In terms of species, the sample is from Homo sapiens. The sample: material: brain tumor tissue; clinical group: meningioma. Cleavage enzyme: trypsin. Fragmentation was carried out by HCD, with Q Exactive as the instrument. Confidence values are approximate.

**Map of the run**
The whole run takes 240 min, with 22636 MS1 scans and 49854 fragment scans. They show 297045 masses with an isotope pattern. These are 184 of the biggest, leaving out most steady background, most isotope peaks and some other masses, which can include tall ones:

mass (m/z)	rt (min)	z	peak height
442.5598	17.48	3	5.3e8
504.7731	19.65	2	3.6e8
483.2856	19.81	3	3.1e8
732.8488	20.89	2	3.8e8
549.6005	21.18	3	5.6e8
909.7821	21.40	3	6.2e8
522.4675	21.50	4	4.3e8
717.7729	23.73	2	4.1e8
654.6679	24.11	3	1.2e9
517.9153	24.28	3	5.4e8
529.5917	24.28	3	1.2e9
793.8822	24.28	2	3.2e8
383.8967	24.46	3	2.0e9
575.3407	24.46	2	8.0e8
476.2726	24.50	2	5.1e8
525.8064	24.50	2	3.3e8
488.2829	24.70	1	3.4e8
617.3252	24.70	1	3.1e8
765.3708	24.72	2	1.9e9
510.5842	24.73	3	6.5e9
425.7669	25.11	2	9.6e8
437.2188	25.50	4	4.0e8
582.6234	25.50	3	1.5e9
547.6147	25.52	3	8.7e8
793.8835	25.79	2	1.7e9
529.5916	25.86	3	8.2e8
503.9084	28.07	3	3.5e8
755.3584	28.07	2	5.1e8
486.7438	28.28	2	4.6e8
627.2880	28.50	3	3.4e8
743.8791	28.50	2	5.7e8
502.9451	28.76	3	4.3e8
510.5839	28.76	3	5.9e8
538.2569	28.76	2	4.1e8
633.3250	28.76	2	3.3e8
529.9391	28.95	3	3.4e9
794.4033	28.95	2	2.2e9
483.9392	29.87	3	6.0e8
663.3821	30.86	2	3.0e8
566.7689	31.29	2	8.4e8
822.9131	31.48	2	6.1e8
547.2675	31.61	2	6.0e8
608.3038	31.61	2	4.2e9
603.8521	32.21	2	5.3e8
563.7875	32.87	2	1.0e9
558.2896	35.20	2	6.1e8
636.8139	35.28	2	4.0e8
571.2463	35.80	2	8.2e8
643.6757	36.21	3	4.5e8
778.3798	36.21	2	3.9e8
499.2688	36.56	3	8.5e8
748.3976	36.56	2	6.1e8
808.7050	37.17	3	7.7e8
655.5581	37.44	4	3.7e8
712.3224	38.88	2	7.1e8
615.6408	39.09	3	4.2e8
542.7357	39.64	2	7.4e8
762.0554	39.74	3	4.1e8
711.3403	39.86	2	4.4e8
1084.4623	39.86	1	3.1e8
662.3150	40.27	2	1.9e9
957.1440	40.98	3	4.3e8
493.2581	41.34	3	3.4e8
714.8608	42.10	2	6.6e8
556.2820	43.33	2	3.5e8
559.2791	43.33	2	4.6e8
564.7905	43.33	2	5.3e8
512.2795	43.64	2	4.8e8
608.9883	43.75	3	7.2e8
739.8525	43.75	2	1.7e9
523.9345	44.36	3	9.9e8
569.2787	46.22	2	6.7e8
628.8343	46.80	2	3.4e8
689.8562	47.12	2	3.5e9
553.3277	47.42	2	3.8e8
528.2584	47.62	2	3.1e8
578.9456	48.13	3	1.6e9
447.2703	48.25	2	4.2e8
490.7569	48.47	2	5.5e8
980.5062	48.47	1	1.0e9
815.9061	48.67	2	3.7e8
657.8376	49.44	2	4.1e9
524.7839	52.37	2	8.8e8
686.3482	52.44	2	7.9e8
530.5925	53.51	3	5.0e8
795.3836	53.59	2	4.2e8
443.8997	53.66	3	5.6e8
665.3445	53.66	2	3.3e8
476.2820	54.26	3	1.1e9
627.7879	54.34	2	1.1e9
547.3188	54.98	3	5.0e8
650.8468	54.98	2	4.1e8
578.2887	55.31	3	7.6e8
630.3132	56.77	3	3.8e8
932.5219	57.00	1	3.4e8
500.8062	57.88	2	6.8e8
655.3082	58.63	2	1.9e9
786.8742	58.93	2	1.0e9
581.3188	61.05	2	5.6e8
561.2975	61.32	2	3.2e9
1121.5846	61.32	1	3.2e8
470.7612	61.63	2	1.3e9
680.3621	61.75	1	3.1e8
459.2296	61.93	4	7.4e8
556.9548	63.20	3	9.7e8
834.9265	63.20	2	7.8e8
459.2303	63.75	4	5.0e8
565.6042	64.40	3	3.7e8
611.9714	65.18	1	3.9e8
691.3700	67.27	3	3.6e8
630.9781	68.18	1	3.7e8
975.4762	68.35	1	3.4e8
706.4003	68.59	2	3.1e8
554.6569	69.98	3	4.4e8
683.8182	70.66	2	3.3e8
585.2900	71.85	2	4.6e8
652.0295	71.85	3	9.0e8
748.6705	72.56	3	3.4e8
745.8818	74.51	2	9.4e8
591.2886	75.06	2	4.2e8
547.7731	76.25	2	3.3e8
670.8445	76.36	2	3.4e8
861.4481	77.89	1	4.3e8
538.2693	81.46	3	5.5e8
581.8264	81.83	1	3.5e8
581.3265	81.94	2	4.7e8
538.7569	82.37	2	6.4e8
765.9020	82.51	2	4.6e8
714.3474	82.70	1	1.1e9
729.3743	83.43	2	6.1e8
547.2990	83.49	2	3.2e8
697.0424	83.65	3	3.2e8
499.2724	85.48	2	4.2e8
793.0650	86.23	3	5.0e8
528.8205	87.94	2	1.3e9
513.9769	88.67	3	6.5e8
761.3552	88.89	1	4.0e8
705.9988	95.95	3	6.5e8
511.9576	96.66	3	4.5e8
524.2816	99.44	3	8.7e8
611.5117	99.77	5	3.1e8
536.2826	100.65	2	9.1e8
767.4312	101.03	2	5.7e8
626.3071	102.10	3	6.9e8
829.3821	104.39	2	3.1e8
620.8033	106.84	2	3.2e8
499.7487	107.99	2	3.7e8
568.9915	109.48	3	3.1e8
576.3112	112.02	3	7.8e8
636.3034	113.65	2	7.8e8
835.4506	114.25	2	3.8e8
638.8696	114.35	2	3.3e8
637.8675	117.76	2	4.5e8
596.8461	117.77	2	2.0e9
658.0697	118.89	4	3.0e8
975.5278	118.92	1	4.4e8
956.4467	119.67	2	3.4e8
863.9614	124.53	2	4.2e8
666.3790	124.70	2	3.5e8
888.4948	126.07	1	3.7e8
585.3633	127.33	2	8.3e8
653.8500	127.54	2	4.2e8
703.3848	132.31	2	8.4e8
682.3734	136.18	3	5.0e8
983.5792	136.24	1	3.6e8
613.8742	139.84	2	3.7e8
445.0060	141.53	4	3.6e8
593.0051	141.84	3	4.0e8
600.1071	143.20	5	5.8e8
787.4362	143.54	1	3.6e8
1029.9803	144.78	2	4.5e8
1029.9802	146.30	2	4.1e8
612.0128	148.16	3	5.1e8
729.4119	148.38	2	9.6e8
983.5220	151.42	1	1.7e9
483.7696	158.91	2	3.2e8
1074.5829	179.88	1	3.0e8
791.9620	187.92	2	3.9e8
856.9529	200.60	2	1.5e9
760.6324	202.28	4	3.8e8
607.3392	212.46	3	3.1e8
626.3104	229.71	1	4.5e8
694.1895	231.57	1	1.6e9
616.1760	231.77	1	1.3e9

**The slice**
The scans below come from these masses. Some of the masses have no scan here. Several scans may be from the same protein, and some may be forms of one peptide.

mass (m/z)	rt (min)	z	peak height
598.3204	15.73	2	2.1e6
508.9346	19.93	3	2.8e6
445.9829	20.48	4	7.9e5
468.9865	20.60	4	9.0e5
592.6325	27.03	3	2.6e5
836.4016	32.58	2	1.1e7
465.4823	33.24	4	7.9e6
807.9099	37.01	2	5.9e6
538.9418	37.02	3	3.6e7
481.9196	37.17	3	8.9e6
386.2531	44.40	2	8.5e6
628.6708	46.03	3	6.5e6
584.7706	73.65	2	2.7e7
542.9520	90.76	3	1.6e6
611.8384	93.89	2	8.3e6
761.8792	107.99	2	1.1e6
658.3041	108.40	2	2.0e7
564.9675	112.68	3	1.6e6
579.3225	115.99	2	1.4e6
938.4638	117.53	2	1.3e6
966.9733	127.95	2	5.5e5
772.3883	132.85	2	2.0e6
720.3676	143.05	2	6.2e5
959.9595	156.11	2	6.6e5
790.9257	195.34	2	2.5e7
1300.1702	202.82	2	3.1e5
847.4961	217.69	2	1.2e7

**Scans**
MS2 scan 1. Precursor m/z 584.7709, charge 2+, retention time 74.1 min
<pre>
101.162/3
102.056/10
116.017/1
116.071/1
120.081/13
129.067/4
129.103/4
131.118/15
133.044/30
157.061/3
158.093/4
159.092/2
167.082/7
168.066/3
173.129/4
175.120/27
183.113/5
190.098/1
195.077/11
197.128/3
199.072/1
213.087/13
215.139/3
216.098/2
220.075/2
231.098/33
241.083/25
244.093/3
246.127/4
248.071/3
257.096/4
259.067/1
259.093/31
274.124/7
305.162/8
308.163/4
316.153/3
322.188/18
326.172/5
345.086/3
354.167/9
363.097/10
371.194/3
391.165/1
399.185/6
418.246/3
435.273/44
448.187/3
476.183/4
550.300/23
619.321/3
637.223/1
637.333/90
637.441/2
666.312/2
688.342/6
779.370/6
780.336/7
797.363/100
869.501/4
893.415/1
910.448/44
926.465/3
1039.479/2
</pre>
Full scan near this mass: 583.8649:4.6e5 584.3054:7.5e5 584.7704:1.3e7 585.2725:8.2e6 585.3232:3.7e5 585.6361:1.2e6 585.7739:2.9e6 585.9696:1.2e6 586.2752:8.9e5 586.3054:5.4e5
Peak assignments: a1 = 102.06; imm. F = 120.08; imm. C(cam) = 133.04; y1-17 = 158.09; y1 = 175.12; C(+57.02)S-28 internal = 220.08; a2 = 231.10; b2-18 = 241.08; LC(+57.02)-28 internal = 246.13; C(+57.02)S internal = 248.07; b2 = 259.09; LC(+57.02) internal = 274.12; y2-17 = 305.16; SDL internal = 316.15; y2 = 322.19; C(+57.02)SD-18 internal = 345.09; b3-18 = 354.17; C(+57.02)SD internal = 363.10; y6^2 = 399.19; y3-17 = 418.25; y3 = 435.27; LC(+57.02)SD internal = 476.18; y4 = 550.30; y5-18 = 619.32; y5 = 637.33; y6-17 = 780.34; y6 = 797.36; y7-17 = 893.42; y7 = 910.45
Rank 1: EELC(+57.02)SDLFR [very high]
From: Heat shock 70 kDa protein 1A (HSPA1A, P0DMV8) (or a close relative)

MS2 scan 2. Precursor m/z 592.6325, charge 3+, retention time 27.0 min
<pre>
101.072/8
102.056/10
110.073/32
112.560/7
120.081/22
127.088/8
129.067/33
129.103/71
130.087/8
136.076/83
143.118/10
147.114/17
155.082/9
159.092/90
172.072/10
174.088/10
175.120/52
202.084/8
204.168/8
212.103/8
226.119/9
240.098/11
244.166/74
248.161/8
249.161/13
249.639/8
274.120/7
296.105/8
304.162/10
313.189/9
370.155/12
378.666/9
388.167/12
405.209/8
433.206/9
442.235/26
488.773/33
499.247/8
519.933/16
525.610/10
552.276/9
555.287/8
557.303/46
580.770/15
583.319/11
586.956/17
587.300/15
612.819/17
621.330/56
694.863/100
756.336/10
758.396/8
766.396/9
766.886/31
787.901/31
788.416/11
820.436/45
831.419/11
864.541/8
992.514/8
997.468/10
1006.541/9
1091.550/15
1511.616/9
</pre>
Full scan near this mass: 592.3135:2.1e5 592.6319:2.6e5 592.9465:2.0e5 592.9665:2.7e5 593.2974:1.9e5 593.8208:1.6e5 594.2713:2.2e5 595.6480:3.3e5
Peak assignments: imm. Q = 101.07; imm. E = 102.06; imm. H = 110.07; imm. F = 120.08; PG-28 internal = 127.09; GA internal = 129.07; PG internal = 155.08; imm. W = 159.09; a2 = 174.09; y1 = 175.12; b2 = 202.08; PGA internal = 226.12; y4^2 = 249.64; SW internal = 274.12; y2 = 304.16; b3-18 = 370.16; b3 = 388.17; y9^2 = 488.77; y13^3 = 525.61; y5-17 = 552.28; y10^2 = 557.30; precursor-17^3 = 586.96; y11-17^2 = 612.82; y11^2 = 621.33; y12^2 = 694.86; y13^2 = 787.90; y8 = 820.44; y14^2 = 831.42
Rank 1: NSWFQHRPPGAPPER [very high]
From: Mannosyl-oligosaccharide glucosidase (MOGS, Q13724)

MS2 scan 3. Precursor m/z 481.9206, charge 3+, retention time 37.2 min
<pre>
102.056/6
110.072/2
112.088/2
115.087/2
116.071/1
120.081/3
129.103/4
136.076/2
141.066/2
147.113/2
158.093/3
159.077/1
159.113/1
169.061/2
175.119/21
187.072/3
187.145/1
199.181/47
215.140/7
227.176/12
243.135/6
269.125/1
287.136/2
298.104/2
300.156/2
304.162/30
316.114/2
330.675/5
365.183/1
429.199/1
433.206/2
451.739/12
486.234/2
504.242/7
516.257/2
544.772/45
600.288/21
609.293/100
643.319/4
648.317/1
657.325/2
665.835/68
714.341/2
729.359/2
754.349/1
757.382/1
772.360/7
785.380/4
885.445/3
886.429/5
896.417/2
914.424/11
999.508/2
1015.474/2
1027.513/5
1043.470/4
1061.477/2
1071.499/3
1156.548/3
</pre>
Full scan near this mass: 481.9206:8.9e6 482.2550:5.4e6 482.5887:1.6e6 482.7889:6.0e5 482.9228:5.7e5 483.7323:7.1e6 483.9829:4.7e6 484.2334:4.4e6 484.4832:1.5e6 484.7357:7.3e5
Peak assignments: imm. E = 102.06; imm. R-17 = 112.09; y1-17 = 158.09; EG-28 internal = 159.08; EG-18 internal = 169.06; y1 = 175.12; EG internal = 187.07; a2 = 199.18; LE-28 internal = 215.14; b2 = 227.18; LE internal = 243.14; y2-17 = 287.14; EGE-18 internal = 298.10; LEG internal = 300.16; y2 = 304.16; EGE internal = 316.11; y5^2 = 330.68; LEGE internal = 429.20; y3 = 433.21; y7^2 = 451.74; y4-18 = 486.23; y4 = 504.24; y8^2 = 516.26; y9^2 = 544.77; y10-18^2 = 600.29; y10^2 = 609.29; y5-17 = 643.32; y11-17^2 = 657.33; y11^2 = 665.84; y6-17 = 772.36; y7-17 = 885.45
Rank 1: ILEGELERAEER [very high]
From: Tropomyosin alpha-4 chain (TPM4, P67936)

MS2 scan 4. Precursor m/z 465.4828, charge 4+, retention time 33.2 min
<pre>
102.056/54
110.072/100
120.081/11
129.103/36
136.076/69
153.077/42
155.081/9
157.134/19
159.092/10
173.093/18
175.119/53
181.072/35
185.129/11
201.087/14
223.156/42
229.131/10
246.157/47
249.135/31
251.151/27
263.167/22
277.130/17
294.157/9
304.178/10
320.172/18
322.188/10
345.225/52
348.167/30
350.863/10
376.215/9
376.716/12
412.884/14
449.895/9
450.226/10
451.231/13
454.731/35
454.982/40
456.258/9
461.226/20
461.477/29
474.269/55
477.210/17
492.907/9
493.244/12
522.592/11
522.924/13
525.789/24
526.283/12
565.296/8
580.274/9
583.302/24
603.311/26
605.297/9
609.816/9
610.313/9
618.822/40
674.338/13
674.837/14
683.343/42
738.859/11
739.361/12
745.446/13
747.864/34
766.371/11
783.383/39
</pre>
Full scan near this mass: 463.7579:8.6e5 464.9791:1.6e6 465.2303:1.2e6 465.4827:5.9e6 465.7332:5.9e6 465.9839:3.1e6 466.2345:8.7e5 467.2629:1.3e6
Peak assignments: imm. E = 102.06; imm. H = 110.07; imm. Y = 136.08; a1 = 153.08; IA-28 internal = 157.13; AE-28 internal = 173.09; y1 = 175.12; b1 = 181.07; IA internal = 185.13; AE internal = 201.09; y2-17 = 229.13; y2 = 246.16; b2 = 294.16; y3 = 345.23; y8^3 = 350.86; y10^3 = 412.88; y4-18 = 456.26; precursor-17^4 = 461.23; precursor-17^4 iso1 = 461.48; y4 = 474.27; y13^3 = 522.59; y13^3 iso1 = 522.92; y8^2 = 525.79; y9^2 = 583.30; y5 = 603.31; y10-18^2 = 609.82; y10-17^2 = 610.31; y10^2 = 618.82; y11-18^2 = 674.34; y11-18^2 iso1 = 674.84; y11^2 = 683.34; y12-18^2 = 738.86; y12-18^2 iso1 = 739.36; y12^2 = 747.86; y6 = 766.37; y13^2 = 783.38
Rank 1: (+43.01)-HIAEEADRKYEEVAR [high]
From: Tropomyosin alpha-4 chain (TPM4, P67936) (or a close relative)

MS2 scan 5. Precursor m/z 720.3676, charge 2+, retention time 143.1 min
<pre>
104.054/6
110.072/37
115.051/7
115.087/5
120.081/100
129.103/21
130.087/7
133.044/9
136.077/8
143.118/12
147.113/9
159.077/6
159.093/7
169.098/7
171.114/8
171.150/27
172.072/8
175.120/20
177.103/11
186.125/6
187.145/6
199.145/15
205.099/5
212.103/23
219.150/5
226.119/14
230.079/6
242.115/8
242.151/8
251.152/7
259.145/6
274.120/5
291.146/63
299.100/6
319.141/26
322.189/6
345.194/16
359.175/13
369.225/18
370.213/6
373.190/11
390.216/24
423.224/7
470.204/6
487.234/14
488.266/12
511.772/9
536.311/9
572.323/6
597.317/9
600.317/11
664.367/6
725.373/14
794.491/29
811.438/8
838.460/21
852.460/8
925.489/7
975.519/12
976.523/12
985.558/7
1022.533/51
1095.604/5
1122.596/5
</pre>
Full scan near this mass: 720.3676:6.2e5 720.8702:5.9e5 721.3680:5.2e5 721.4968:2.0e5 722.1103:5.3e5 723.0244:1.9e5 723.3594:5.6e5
Peak assignments: b2 = 115.05; imm. F = 120.08; y1-18 = 129.10; y1-17 = 130.09; y1 = 147.11; b3 = 172.07; a4 = 291.15; b4 = 319.14; PNF internal = 359.18; y3 = 423.22; PNFQ internal = 487.23; y8^2 = 511.77; y4 = 536.31; PNFQL internal = 600.32; y5 = 664.37; y6 = 811.44; y7 = 925.49; y8 = 1022.53
Rank 1: GGGFVPNFQLFEK [very high]
From: Glutathione peroxidase 3 (GPX3, P22352)

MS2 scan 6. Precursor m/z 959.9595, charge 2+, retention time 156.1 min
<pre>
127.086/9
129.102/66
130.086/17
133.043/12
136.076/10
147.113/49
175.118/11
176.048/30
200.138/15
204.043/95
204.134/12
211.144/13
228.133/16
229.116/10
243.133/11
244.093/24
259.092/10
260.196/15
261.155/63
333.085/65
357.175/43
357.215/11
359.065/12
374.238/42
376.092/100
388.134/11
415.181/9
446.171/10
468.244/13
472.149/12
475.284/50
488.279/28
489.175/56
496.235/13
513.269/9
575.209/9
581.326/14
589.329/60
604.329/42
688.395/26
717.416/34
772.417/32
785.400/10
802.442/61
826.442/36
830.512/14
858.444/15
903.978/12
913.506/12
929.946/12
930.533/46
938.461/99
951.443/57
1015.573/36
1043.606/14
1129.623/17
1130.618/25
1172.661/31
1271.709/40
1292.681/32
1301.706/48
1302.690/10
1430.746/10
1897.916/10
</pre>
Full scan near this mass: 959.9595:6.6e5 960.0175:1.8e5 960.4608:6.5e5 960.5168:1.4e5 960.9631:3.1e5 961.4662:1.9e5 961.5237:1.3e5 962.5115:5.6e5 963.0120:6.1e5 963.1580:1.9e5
Peak assignments: y1-18 = 129.10; y1-17 = 130.09; imm. C(cam) = 133.04; y1 = 147.11; a1 = 176.05; NL-28 internal = 200.14; b1 = 204.04; NL internal = 228.13; DL internal = 229.12; LE internal = 243.13; EE internal = 259.09; y2 = 260.20; y3-17 = 357.22; y3 = 374.24; b3 = 376.09; EEE internal = 388.13; GDLE internal = 415.18; y4 = 488.28; b4 = 489.18; y5 = 589.33; y6 = 688.40; y13^2 = 772.42; y7 = 802.44; y15^2 = 858.44; y8-17 = 913.51; y8 = 930.53; precursor-17^2 = 951.44; y10 = 1172.66; y11 = 1301.71; y12 = 1430.75
Rank 1: (+43.01)-C(+57.02)GDLEEELKNVTNNLK [high]
From: Tropomyosin alpha-4 chain (TPM4, P67936)

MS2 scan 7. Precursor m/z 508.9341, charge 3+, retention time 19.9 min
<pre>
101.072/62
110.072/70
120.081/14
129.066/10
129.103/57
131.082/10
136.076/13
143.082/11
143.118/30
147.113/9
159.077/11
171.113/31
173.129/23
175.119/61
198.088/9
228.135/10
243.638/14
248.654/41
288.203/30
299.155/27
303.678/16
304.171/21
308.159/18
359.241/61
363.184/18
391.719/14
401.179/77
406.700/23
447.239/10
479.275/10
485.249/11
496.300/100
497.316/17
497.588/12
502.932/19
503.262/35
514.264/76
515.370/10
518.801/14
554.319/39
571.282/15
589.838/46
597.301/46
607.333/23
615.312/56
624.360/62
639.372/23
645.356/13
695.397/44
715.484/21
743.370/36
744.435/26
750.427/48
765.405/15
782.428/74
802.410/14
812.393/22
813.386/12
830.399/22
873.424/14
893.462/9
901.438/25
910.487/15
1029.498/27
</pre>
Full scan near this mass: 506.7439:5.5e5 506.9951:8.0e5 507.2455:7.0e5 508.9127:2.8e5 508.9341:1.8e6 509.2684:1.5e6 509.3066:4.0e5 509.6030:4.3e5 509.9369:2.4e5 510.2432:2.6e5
Peak assignments: imm. Q = 101.07; imm. H = 110.07; SA-28 internal = 131.08; SA internal = 159.08; y1 = 175.12; y4^2 = 248.65; y2 = 288.20; b5-18^2 = 299.16; y5-17^2 = 304.17; b5^2 = 308.16; y3 = 359.24; b6-18^2 = 363.18; y7^2 = 391.72; b3 = 401.18; b7-18^2 = 406.70; y8-17^2 = 447.24; y4-17 = 479.28; y4 = 496.30; precursor-18^3 = 502.93; precursor-17^3 = 503.26; b4 = 514.26; b5-18 = 597.30; y5-17 = 607.33; b5 = 615.31; y5 = 624.36; y6 = 695.40; b6 = 743.37; y7-17 = 765.41; y7 = 782.43; a7 = 802.41; b7-18 = 812.39; b7 = 830.40; y8-17 = 893.46; b8 = 901.44; y8 = 910.49; b9 = 1029.50
Rank 1: REDITQSAQHALR [very high]
From: Interleukin enhancer-binding factor 3 (ILF3, Q12906)

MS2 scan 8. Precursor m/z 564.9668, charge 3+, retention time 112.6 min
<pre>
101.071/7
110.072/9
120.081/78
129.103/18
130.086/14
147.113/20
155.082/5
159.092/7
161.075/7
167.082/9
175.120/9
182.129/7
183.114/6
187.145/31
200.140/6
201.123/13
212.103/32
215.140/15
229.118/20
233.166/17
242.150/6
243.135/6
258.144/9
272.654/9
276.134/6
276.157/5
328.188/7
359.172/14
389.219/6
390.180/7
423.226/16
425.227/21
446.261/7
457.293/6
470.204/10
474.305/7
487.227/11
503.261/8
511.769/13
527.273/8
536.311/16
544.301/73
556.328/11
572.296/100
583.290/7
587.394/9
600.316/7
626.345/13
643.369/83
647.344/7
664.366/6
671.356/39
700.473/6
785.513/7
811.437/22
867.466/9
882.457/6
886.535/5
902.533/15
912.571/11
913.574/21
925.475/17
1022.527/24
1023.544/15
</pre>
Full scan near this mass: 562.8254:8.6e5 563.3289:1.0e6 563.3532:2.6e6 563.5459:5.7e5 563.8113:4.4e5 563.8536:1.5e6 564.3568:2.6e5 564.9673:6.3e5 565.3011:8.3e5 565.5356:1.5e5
Against scan 5, this peptide measures about 253.16 Da heavier. Shared peaks include that scan's y1, y3, y4, y5, y6, y7, y8 and y8^2. Shifted by that mass: that scan's b3 to 425.23 (b5 here), b4 to 572.30 (b6 here).
Peak assignments: imm. Q = 101.07; imm. F = 120.08; y1-18 = 129.10; y1-17 = 130.09; y1 = 147.11; PG internal = 155.08; PN internal = 212.10; QL internal = 242.15; y2-18 = 258.14; FQ internal = 276.13; y2 = 276.16; PNF internal = 359.17; FQL internal = 389.22; NFQ internal = 390.18; y3 = 423.23; b5 = 425.23; PNFQ internal = 487.23; y8-17^2 = 503.26; y8^2 = 511.77; y4 = 536.31; a6 = 544.30; b6 = 572.30; PNFQL internal = 600.32; a7 = 643.37; y5-17 = 647.34; y5 = 664.37; b7 = 671.36; y6 = 811.44; b9 = 882.46; y7 = 925.48; y8 = 1022.53
Rank 1: RPGGGFVPNFQLFEK [very high]
From: Glutathione peroxidase 3 (GPX3, P22352)

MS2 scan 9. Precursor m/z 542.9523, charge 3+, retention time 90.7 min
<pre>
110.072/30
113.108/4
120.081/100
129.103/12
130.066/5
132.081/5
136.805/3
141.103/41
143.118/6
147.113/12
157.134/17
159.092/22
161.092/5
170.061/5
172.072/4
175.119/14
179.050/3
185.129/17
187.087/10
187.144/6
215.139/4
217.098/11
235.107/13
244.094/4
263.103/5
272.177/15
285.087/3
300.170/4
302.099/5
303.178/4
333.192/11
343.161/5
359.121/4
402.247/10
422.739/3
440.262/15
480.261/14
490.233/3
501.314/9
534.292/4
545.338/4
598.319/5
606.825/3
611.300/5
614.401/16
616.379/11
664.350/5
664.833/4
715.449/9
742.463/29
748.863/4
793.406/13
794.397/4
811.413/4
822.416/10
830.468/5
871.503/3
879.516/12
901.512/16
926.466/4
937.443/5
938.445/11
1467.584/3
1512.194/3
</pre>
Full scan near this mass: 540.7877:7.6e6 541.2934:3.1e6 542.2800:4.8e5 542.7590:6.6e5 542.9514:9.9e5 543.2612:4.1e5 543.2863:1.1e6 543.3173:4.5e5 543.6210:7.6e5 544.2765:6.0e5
Peak assignments: imm. H = 110.07; imm. F = 120.08; imm. W = 159.09; y1 = 175.12; a2 = 272.18; b2 = 300.17; DEG internal = 302.10; y2 = 303.18; y3 = 402.25; y7^2 = 440.26; y4 = 501.31; y10-17^2 = 598.32; y10^2 = 606.83; y5 = 614.40; y11^2 = 664.35; y6 = 742.46; y12-17^2 = 748.86; y7 = 879.52
Rank 1: LWDEGFHQLVVQR [very high]
From: Mannosyl-oligosaccharide glucosidase (MOGS, Q13724)

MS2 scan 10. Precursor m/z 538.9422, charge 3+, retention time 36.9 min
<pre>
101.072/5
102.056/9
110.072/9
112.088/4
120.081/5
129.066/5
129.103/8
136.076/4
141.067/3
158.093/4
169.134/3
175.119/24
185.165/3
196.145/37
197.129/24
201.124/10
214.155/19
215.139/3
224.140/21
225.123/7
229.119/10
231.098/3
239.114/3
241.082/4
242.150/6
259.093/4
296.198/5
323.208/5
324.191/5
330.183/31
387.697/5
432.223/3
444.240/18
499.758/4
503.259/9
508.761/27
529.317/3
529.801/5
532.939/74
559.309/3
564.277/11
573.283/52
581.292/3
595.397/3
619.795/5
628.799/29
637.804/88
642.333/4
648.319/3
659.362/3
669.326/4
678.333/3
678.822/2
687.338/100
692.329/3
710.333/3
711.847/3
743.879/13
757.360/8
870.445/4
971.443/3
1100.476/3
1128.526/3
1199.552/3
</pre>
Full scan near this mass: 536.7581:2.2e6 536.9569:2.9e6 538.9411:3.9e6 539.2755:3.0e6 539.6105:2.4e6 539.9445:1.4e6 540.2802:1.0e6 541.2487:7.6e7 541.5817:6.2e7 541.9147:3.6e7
Peak assignments: a1 = 101.07; imm. E = 102.06; imm. R-17 = 112.09; y1-17 = 158.09; y1 = 175.12; VE-28 internal = 201.12; a2 = 214.16; b2-18 = 224.14; b2-17 = 225.12; VE internal = 229.12; EE-28 internal = 231.10; EE-18 internal = 241.08; b2 = 242.15; EE internal = 259.09; b3-18 = 323.21; b3-17 = 324.19; y5^2 = 330.18; y6^2 = 387.70; y3 = 432.22; y7^2 = 444.24; y8-18^2 = 499.76; y4 = 503.26; y8^2 = 508.76; precursor-18^3 = 532.94; y9-18^2 = 564.28; y9^2 = 573.28; b5-18 = 581.29; y10-18^2 = 628.80; y10^2 = 637.80; y5-17 = 642.33; y5 = 659.36; y11-18^2 = 678.33; y11-17^2 = 678.82; y11^2 = 687.34; b6-18 = 710.33; b12-18^2 = 711.85; y12^2 = 743.88; y6-17 = 757.36; y7-17 = 870.45; y9-17 = 1128.53
Rank 1: QLVEEELDRAQER [very high]
From: Tropomyosin alpha-4 chain (TPM4, P67936) (or a close relative)

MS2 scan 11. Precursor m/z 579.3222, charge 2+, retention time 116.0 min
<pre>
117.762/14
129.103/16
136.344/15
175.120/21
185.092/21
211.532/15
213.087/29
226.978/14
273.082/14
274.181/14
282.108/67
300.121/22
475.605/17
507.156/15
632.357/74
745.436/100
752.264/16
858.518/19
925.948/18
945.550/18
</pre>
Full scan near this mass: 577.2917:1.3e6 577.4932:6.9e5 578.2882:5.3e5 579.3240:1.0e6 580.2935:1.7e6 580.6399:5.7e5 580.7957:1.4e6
Peak assignments: y1 = 175.12; a2 = 185.09; b2 = 213.09; b3-18 = 282.11; b3 = 300.12; y6 = 632.36; y7 = 745.44; y8 = 858.52; y9 = 945.55
Rank 1: DPSILGGMIVR [very high]
From: ATP synthase peripheral stalk subunit OSCP, mitochondrial (ATP5PO, P48047)

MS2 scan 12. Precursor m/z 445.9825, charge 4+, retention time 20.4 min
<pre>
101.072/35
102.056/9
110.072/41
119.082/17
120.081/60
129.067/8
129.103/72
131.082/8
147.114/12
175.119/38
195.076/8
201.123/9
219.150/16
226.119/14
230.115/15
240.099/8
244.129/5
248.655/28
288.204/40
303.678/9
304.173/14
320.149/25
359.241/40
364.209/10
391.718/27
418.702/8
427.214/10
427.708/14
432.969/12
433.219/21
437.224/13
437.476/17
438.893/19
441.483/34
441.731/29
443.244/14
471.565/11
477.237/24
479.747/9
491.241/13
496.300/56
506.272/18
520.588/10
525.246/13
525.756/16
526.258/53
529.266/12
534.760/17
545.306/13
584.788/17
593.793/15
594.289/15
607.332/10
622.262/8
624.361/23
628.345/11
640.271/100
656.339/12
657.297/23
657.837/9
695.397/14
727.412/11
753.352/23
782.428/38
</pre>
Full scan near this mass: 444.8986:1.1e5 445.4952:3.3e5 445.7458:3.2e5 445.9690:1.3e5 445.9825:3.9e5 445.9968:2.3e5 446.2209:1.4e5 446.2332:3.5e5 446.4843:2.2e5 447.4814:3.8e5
Against scan 7, the neutral mass is about 256.12 Da heavier. Shared peaks include scan 7's y2, y3, y4, y4^2, y5, y6, y7 and y7^2. Shifted by that mass: scan 7's b3 to 657.30 (b5 here).
Peak assignments: a1 = 101.07; imm. E = 102.06; imm. H = 110.07; y1 = 175.12; TQ internal = 230.12; b2-17 = 240.10; y4^2 = 248.66; y2 = 288.20; y5-17^2 = 304.17; b5-18^2 = 320.15; y3 = 359.24; y7^2 = 391.72; b7-18^2 = 427.21; b7-17^2 = 427.71; precursor-18^4 = 441.48; precursor-17^4 = 441.73; b8-18^2 = 491.24; y4 = 496.30; y9^2 = 506.27; b4-17 = 525.25; b9-18^2 = 534.76; y5-17 = 607.33; y5 = 624.36; b5-17 = 640.27; b5 = 657.30; y6 = 695.40; b6-17 = 753.35; y7 = 782.43
Rank 1: QQREDITQSAQHALR [very high]
From: Interleukin enhancer-binding factor 3 (ILF3, Q12906)

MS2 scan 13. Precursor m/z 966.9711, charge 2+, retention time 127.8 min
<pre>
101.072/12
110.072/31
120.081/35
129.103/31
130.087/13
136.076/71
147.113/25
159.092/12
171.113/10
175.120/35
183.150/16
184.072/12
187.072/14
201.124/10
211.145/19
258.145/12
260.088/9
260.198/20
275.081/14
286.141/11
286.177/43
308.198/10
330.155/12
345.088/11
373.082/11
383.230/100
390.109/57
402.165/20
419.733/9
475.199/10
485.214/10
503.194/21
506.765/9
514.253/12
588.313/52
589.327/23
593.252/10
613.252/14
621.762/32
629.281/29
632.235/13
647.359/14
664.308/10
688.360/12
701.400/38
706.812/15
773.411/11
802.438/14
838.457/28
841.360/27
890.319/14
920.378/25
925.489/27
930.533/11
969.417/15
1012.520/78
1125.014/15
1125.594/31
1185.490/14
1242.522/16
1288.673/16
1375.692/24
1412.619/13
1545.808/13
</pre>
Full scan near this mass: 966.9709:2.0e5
Compared with scan 6, this peptide measures about 14.02 Da heavier. Recurring here: scan 6's y1, y2, y5, y7 and y8. Shifted by that mass: scan 6's b3 to 390.11, b4 to 503.19.
Peak assignments: y1-18 = 129.10; y1-17 = 130.09; y1 = 147.11; y2 = 260.20; b2 = 275.08; b3 = 390.11; a4 = 475.20; b4 = 503.19; y5 = 589.33; b5 = 632.24; y7 = 802.44; b7 = 890.32; y8 = 930.53
Rank 1: (+57.02)-C(+57.02)GDLEEELKNVTNNLK [moderate]
From: Tropomyosin alpha-4 chain (TPM4, P67936), if the peptide is right

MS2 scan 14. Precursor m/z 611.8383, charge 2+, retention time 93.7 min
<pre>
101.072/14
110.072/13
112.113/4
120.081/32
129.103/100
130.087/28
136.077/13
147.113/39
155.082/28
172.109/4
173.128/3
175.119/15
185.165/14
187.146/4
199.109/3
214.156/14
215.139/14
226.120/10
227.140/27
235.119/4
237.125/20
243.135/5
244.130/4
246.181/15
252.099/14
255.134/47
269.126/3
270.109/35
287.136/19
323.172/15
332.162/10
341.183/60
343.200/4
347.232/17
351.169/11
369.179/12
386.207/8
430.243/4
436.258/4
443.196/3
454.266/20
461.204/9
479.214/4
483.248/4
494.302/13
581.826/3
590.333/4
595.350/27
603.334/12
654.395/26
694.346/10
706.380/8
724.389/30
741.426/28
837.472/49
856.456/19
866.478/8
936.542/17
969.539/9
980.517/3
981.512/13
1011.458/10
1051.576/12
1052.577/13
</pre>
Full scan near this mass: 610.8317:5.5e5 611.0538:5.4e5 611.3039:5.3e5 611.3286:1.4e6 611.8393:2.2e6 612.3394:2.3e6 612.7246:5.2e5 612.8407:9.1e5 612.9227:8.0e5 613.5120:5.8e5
Peak assignments: imm. F = 120.08; y1-18 = 129.10; y1-17 = 130.09; y1 = 147.11; b1 = 172.11; y2 = 246.18; b2-18 = 269.13; b2-17 = 270.11; b2 = 287.14; y3 = 347.23; b3-17 = 369.18; b3 = 386.21; ETFT internal = 479.21; y4 = 494.30; y5 = 595.35; precursor-17^2 = 603.33; y6-18 = 706.38; y6 = 724.39; y7 = 837.47; y8 = 936.54; y9 = 1051.58; y9 iso1 = 1052.58
Rank 1: (+43.01)-KDVLETFTVK [high]
From: CD9 antigen (CD9, P21926)

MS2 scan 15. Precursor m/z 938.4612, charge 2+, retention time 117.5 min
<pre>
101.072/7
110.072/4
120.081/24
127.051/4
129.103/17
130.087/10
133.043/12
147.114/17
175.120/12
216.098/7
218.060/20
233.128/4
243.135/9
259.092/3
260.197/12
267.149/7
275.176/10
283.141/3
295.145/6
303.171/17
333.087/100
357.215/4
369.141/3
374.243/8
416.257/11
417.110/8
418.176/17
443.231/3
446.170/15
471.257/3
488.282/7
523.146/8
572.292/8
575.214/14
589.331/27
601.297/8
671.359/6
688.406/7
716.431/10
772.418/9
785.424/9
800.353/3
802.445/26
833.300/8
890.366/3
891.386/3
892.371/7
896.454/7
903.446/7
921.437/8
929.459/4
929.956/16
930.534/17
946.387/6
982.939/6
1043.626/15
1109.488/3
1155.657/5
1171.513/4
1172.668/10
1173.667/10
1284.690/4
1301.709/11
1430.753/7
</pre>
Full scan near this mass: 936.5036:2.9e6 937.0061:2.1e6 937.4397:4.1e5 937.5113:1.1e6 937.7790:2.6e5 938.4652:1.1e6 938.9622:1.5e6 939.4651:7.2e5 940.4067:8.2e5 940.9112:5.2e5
Compared with scan 6, the neutral mass is about 43.00 Da lighter. Shared peaks include that scan's y5, y6, y7, y8, y10, y11, y12 and y13^2. Shifted by that mass: scan 6's b3 to 333.09, b4 to 446.17.
Peak assignments: y1-18 = 129.10; y1-17 = 130.09; a1 = 133.04; y1 = 147.11; TN internal = 216.10; b2 = 218.06; LE internal = 243.14; EE internal = 259.09; y2 = 260.20; b3 = 333.09; y3-17 = 357.22; y3 = 374.24; a4 = 418.18; b4 = 446.17; y4-17 = 471.26; y4 = 488.28; b5 = 575.21; y5 = 589.33; y6 = 688.41; y13^2 = 772.42; y7-17 = 785.42; b14-17^2 = 800.35; y7 = 802.45; b7 = 833.30; precursor-18^2 = 929.46; precursor-17^2 = 929.96; y8 = 930.53; b8 = 946.39; y9 = 1043.63; y10 = 1172.67; y10 iso1 = 1173.67; y11-17 = 1284.69; y11 = 1301.71; y12 = 1430.75
Rank 1: C(+57.02)GDLEEELKNVTNNLK [very high]
From: Tropomyosin alpha-4 chain (TPM4, P67936)

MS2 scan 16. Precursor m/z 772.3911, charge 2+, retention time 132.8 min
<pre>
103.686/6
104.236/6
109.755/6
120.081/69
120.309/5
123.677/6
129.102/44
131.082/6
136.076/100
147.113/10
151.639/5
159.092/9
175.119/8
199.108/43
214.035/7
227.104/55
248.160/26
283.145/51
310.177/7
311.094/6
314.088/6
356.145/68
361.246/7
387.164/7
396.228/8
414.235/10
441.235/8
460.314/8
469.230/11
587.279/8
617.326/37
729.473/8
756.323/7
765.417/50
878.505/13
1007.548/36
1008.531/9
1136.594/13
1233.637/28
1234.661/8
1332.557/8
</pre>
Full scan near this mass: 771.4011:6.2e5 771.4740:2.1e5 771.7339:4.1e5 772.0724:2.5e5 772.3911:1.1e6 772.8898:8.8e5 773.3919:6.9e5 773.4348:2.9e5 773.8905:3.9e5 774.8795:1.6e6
Peak assignments: imm. F = 120.08; y1-18 = 129.10; imm. Y = 136.08; y1 = 147.11; PE-28 internal = 199.11; PE internal = 227.10; y2 = 248.16; a2 = 283.15; PEE internal = 356.15; y3 = 361.25; y4 = 460.31; PEEI internal = 469.23; y11^2 = 617.33; y7 = 765.42; y8 = 878.51; y9 = 1007.55; y10 = 1136.59; y11 = 1233.64
Rank 1: FYPEEISSMVLTK [very high]
From: Heat shock 70 kDa protein 1A (HSPA1A, P0DMV8) (or a close relative)

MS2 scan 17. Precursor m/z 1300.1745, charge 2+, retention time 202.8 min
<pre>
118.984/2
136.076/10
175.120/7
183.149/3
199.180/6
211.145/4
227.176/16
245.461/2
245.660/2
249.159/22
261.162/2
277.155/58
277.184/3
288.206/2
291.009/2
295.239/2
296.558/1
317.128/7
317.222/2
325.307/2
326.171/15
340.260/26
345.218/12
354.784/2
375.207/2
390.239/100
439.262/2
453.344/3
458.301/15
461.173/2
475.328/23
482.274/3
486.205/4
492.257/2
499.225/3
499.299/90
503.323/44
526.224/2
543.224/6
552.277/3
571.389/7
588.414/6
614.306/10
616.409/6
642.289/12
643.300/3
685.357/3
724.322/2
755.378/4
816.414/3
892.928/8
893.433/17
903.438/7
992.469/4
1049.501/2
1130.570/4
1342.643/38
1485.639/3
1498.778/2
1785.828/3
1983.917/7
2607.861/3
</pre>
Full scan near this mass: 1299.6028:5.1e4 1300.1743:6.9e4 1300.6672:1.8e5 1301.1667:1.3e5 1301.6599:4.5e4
Peak assignments: imm. Y = 136.08; y1 = 175.12; LP-28 internal = 183.15; IL-28 internal = 199.18; LP internal = 211.15; IL internal = 227.18; a2 = 249.16; b2 = 277.16; y2 = 288.21; C(+57.02)GV internal = 317.13; PLD internal = 326.17; ILL internal = 340.26; b3 = 390.24; a4 = 475.33; y4-17 = 482.27; PLDC(+57.02) internal = 486.21; y4 = 499.30; b4 = 503.32; PLDC(+57.02)G internal = 543.22; a5 = 588.41; b5 = 616.41; PLDC(+57.02)GV internal = 642.29; y6 = 685.36; y7 = 816.41; y8 = 903.44; y18^2 = 992.47; y10 = 1130.57; y12 = 1342.64; y18 = 1983.92
Rank 1: LYILLPLDC(+57.02)GVPDNLSMADPNIR [very high]
From: Stimulator of interferon genes protein (STING1, Q86WV6)

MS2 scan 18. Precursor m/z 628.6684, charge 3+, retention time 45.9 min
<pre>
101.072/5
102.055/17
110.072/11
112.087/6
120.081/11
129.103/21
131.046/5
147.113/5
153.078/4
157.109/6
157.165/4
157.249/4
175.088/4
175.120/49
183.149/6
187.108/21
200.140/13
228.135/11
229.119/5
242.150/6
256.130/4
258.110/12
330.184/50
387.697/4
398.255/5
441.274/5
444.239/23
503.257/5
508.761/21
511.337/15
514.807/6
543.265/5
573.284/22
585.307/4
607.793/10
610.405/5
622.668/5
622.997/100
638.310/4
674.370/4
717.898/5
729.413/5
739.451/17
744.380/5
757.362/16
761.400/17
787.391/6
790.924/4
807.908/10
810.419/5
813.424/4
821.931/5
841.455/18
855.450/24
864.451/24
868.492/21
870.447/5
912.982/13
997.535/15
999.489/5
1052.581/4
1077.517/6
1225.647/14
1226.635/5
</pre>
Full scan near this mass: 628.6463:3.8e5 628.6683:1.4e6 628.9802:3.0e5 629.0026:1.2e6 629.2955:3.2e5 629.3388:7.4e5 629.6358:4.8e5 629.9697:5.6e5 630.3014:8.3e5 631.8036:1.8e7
Compared with scan 10, the neutral mass is about 269.18 Da heavier. Shared peaks include that scan's y1, y4, y5^2, y6^2, y7^2, y8^2 and y9^2. Moved by the same mass: scan 10's b2 to 511.34 (b4 here).
Peak assignments: imm. Q = 101.07; imm. E = 102.06; imm. R-17 = 112.09; y1-18 = 157.11; y1 = 175.12; VE internal = 229.12; IQ internal = 242.15; QE internal = 258.11; y5^2 = 330.18; y6^2 = 387.70; b3 = 398.26; y7^2 = 444.24; y4 = 503.26; y8^2 = 508.76; b4 = 511.34; y9^2 = 573.28; b5 = 610.41; precursor-18^3 = 622.67; precursor-17^3 = 623.00; b12-18^2 = 717.90; b6 = 739.45; y6-17 = 757.36; b13^2 = 790.92; y13^2 = 807.91; b14^2 = 855.45; y14^2 = 864.45; b7 = 868.49; y7-17 = 870.45; b8 = 997.54; y8-17 = 999.49; b10 = 1225.65
Rank 1: RIQLVEEELDRAQER [very high]
From: Tropomyosin alpha-4 chain (TPM4, P67936) (or a close relative)

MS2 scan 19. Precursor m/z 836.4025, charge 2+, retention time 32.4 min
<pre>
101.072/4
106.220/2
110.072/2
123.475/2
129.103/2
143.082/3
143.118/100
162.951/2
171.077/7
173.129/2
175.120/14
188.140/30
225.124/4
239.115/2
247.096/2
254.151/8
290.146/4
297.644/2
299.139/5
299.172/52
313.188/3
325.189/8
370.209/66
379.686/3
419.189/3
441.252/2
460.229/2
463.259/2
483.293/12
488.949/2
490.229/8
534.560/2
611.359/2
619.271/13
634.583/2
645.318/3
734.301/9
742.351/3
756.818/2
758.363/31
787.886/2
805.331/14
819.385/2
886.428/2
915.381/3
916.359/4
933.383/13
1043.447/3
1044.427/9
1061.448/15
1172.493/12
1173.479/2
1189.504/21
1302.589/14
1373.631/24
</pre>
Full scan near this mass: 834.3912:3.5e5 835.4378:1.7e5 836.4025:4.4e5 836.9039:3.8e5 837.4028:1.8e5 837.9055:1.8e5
Peak assignments: imm. Q = 101.07; a1 = 143.12; y1 = 175.12; y2 = 290.15; b2 = 299.17; QAL internal = 313.19; b3 = 370.21; y3 = 419.19; b4 = 483.29; y4 = 490.23; b5 = 611.36; y5 = 619.27; y6 = 734.30; y13-18^2 = 742.35; y7 = 805.33; y8-18 = 915.38; y8-17 = 916.36; y8 = 933.38; y9-18 = 1043.45; y9-17 = 1044.43; y9 = 1061.45; y10-17 = 1172.49; y10 = 1189.50; y11 = 1302.59; y12 = 1373.63
Rank 1: (+57.02)-IQALQQQADEAEDR [moderate]
From: Tropomyosin alpha-4 chain (TPM4, P67936), if the peptide is right

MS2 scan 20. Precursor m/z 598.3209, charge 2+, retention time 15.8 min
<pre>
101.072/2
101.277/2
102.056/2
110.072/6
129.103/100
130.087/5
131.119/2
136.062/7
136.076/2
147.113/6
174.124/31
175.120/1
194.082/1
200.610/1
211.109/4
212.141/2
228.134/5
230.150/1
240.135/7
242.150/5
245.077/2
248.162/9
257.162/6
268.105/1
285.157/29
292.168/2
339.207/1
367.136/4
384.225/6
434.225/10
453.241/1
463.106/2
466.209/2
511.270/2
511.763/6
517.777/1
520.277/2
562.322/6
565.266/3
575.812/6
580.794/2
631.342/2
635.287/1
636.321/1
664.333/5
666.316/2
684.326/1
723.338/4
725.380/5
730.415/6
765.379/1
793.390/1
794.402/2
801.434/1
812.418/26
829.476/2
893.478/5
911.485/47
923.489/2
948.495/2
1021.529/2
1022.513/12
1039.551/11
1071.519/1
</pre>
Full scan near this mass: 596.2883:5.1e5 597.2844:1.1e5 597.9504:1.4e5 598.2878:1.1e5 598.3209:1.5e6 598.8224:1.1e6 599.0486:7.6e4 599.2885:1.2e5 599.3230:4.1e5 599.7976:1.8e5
Peak assignments: imm. Q = 101.07; imm. E = 102.06; a1 = 129.10; y1-17 = 130.09; imm. Y = 136.08; y1 = 147.11; QV internal = 228.13; y2-18 = 230.15; y2 = 248.16; a2 = 257.16; b2 = 285.16; YK internal = 292.17; b3 = 384.23; y4 = 434.23; y9-18^2 = 511.27; y9-17^2 = 511.76; y9^2 = 520.28; y5 = 562.32; y6 = 725.38; y7-18 = 794.40; b7-18 = 801.43; y7 = 812.42; y8-18 = 893.48; y8 = 911.49; y9-18 = 1021.53; y9-17 = 1022.51; y9 = 1039.55
Rank 1: (+57.02)-VQVSYKGETK [high]
From: Heat shock 70 kDa protein 1A (HSPA1A, P0DMV8)

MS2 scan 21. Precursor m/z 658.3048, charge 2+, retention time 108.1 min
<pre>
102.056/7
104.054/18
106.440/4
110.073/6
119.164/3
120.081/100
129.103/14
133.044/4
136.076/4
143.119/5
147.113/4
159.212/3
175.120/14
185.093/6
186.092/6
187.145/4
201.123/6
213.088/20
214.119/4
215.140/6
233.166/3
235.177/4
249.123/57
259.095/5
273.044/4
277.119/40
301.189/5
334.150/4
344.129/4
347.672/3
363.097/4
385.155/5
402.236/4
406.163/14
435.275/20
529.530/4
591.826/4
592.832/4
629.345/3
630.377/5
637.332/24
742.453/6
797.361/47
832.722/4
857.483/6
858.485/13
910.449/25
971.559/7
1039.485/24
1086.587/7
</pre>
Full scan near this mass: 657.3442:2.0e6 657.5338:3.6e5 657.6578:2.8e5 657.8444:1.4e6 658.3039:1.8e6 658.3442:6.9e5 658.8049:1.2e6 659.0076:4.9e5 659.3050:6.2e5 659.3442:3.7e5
Compared with scan 1, the neutral mass is about 147.07 Da heavier. Shared peaks include that scan's y1, y3, y5, y6 and y7. Moved by the same mass: scan 1's b2 to 406.16 (b3 here).
Peak assignments: imm. E = 102.06; imm. F = 120.08; imm. C(cam) = 133.04; y1 = 175.12; a2 = 249.12; EE internal = 259.10; b2 = 277.12; C(+57.02)SD internal = 363.10; b3 = 406.16; y3 = 435.28; y5 = 637.33; y6 = 797.36; y7 = 910.45; y8 = 1039.49
Rank 1: FEELC(+57.02)SDLFR [very high]
From: Heat shock 70 kDa protein 1A (HSPA1A, P0DMV8) (or a close relative)

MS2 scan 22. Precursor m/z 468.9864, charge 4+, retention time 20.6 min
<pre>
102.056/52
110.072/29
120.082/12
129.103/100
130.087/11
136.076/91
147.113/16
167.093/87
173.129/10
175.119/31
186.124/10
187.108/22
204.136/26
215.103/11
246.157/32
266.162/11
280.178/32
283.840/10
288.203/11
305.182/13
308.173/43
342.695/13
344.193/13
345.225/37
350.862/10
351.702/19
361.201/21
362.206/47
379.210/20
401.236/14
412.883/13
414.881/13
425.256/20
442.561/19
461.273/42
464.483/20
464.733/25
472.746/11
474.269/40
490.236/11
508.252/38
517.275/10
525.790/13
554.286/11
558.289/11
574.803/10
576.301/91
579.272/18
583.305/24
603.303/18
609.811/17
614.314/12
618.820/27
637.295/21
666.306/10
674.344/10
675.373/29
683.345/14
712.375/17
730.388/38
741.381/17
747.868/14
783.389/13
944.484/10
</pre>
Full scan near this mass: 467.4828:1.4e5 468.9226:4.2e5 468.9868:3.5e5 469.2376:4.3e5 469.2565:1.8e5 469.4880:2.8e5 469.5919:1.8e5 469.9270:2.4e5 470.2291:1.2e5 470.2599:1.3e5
Against scan 4, the neutral mass is about 14.01 Da heavier. The peaks in common include scan 4's y8^2, y8^3, y9^2, y10^2, y10^3, y11^2, y12^2 and y13^2. Shifted by that mass: scan 4's b2 to 308.17.
Peak assignments: imm. E = 102.06; imm. H = 110.07; imm. Y = 136.08; a1 = 167.09; y1 = 175.12; y2 = 246.16; a2 = 280.18; b2 = 308.17; y3 = 345.23; y8^3 = 350.86; b3-18 = 361.20; b3 = 379.21; y10^3 = 412.88; precursor-18^4 = 464.48; precursor-17^4 = 464.73; y4 = 474.27; b8^2 = 490.24; b4 = 508.25; y8-17^2 = 517.28; y8^2 = 525.79; b9^2 = 554.29; y9^2 = 583.31; y10-18^2 = 609.81; y10^2 = 618.82; b5 = 637.30; y11-18^2 = 674.34; y11^2 = 683.35; y12^2 = 747.87; y13^2 = 783.39
Rank 1: H(+57.02)IAEEADRKYEEVAR [moderate] / (+57.02)-HIAEEADRKYEEVAR [very low]
From: Tropomyosin alpha-4 chain (TPM4, P67936) (or a close relative), if the peptide is right

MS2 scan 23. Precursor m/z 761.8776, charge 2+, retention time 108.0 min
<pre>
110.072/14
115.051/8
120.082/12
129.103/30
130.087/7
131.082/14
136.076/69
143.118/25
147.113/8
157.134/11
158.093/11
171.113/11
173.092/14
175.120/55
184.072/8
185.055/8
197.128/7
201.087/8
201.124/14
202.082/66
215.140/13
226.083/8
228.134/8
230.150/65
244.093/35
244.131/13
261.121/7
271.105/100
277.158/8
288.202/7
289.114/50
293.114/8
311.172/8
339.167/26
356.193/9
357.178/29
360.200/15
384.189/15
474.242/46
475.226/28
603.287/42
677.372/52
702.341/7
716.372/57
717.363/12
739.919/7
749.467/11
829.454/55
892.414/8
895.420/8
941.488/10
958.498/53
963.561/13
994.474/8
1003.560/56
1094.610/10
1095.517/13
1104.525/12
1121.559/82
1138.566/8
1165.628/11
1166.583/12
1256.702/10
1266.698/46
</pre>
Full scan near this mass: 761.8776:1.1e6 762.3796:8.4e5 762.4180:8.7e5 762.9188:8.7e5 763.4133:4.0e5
Peak assignments: imm. Y = 136.08; y1-17 = 158.09; y1 = 175.12; b2-18 = 184.07; b2-17 = 185.06; SI internal = 201.12; b2 = 202.08; EN-18 internal = 226.08; EN internal = 244.09; a3 = 261.12; b3-18 = 271.11; IY internal = 277.16; b3 = 289.11; YE internal = 293.11; LEN-18 internal = 339.17; LEN internal = 357.18; y3 = 360.20; b4-18 = 384.19; y4 = 474.24; y5 = 603.29; y6 = 716.37; y7 = 829.45; y8 = 958.50; y9-17 = 1104.53; y9 = 1121.56
Rank 1: SNSIYELLENGQR [very high]
From: Stimulator of interferon genes protein (STING1, Q86WV6)

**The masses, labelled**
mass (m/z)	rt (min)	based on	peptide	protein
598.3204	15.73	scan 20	(+57.02)-VQVSYKGETK	HSPA1A
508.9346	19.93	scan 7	REDITQSAQHALR	ILF3
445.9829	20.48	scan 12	QQREDITQSAQHALR	ILF3
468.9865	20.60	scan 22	H(+57.02)IAEEADRKYEEVAR (uncertain)	TPM4 (or a close relative), if the peptide is right
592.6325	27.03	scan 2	NSWFQHRPPGAPPER	MOGS
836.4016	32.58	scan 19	(+57.02)-IQALQQQADEAEDR (uncertain)	TPM4, if the peptide is right
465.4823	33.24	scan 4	(+43.01)-HIAEEADRKYEEVAR	TPM4 (or a close relative)
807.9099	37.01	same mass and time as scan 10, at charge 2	QLVEEELDRAQER	TPM4 (or a close relative)
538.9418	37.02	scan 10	QLVEEELDRAQER	TPM4 (or a close relative)
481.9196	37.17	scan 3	ILEGELERAEER	TPM4
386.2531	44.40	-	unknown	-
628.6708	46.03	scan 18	RIQLVEEELDRAQER	TPM4 (or a close relative)
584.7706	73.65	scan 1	EELC(+57.02)SDLFR	HSPA1A (or a close relative)
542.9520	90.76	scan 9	LWDEGFHQLVVQR	MOGS
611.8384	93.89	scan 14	(+43.01)-KDVLETFTVK	CD9
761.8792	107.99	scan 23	SNSIYELLENGQR	STING1
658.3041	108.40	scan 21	FEELC(+57.02)SDLFR	HSPA1A (or a close relative)
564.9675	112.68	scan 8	RPGGGFVPNFQLFEK	GPX3
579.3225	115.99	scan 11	DPSILGGMIVR	ATP5PO
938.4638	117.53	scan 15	C(+57.02)GDLEEELKNVTNNLK	TPM4
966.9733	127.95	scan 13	(+57.02)-C(+57.02)GDLEEELKNVTNNLK (uncertain)	TPM4, if the peptide is right
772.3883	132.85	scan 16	FYPEEISSMVLTK	HSPA1A (or a close relative)
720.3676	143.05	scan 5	GGGFVPNFQLFEK	GPX3
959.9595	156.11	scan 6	(+43.01)-C(+57.02)GDLEEELKNVTNNLK	TPM4
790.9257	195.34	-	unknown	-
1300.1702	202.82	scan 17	LYILLPLDC(+57.02)GVPDNLSMADPNIR	STING1
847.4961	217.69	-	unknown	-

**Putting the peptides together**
- Scans 1, 16, 20 and 21: 4 peptides of Heat shock 70 kDa protein 1A (HSPA1A, P0DMV8). These scans cover residues 103-112, 114-126 and 302-311 of its 641 residues. 3 of the peptides could also come from a close relative.
- Scans 2 and 9: 2 peptides of Mannosyl-oligosaccharide glucosidase (MOGS, Q13724). These scans cover residues 282-296 and 449-461 of its 837 residues.
- Scans 3, 4, 6, 10, 15 and 18: 5 peptides of Tropomyosin alpha-4 chain (TPM4, P67936). These scans cover residues 55-69, 117-131, 135-146 and 154-169 of its 248 residues. 3 of the peptides could also come from a close relative. Scans 13, 19 and 22 may belong here too.
- Scans 5 and 8: 2 peptides of Glutathione peroxidase 3 (GPX3, P22352). These scans cover residues 123-137 of its 226 residues.
- Scans 7 and 12: 2 peptides of Interleukin enhancer-binding factor 3 (ILF3, Q12906). These scans cover residues 309-323 of its 894 residues.
- Scans 17 and 23: 2 peptides of Stimulator of interferon genes protein (STING1, Q86WV6). These scans cover residues 198-220 and 241-253 of its 379 residues.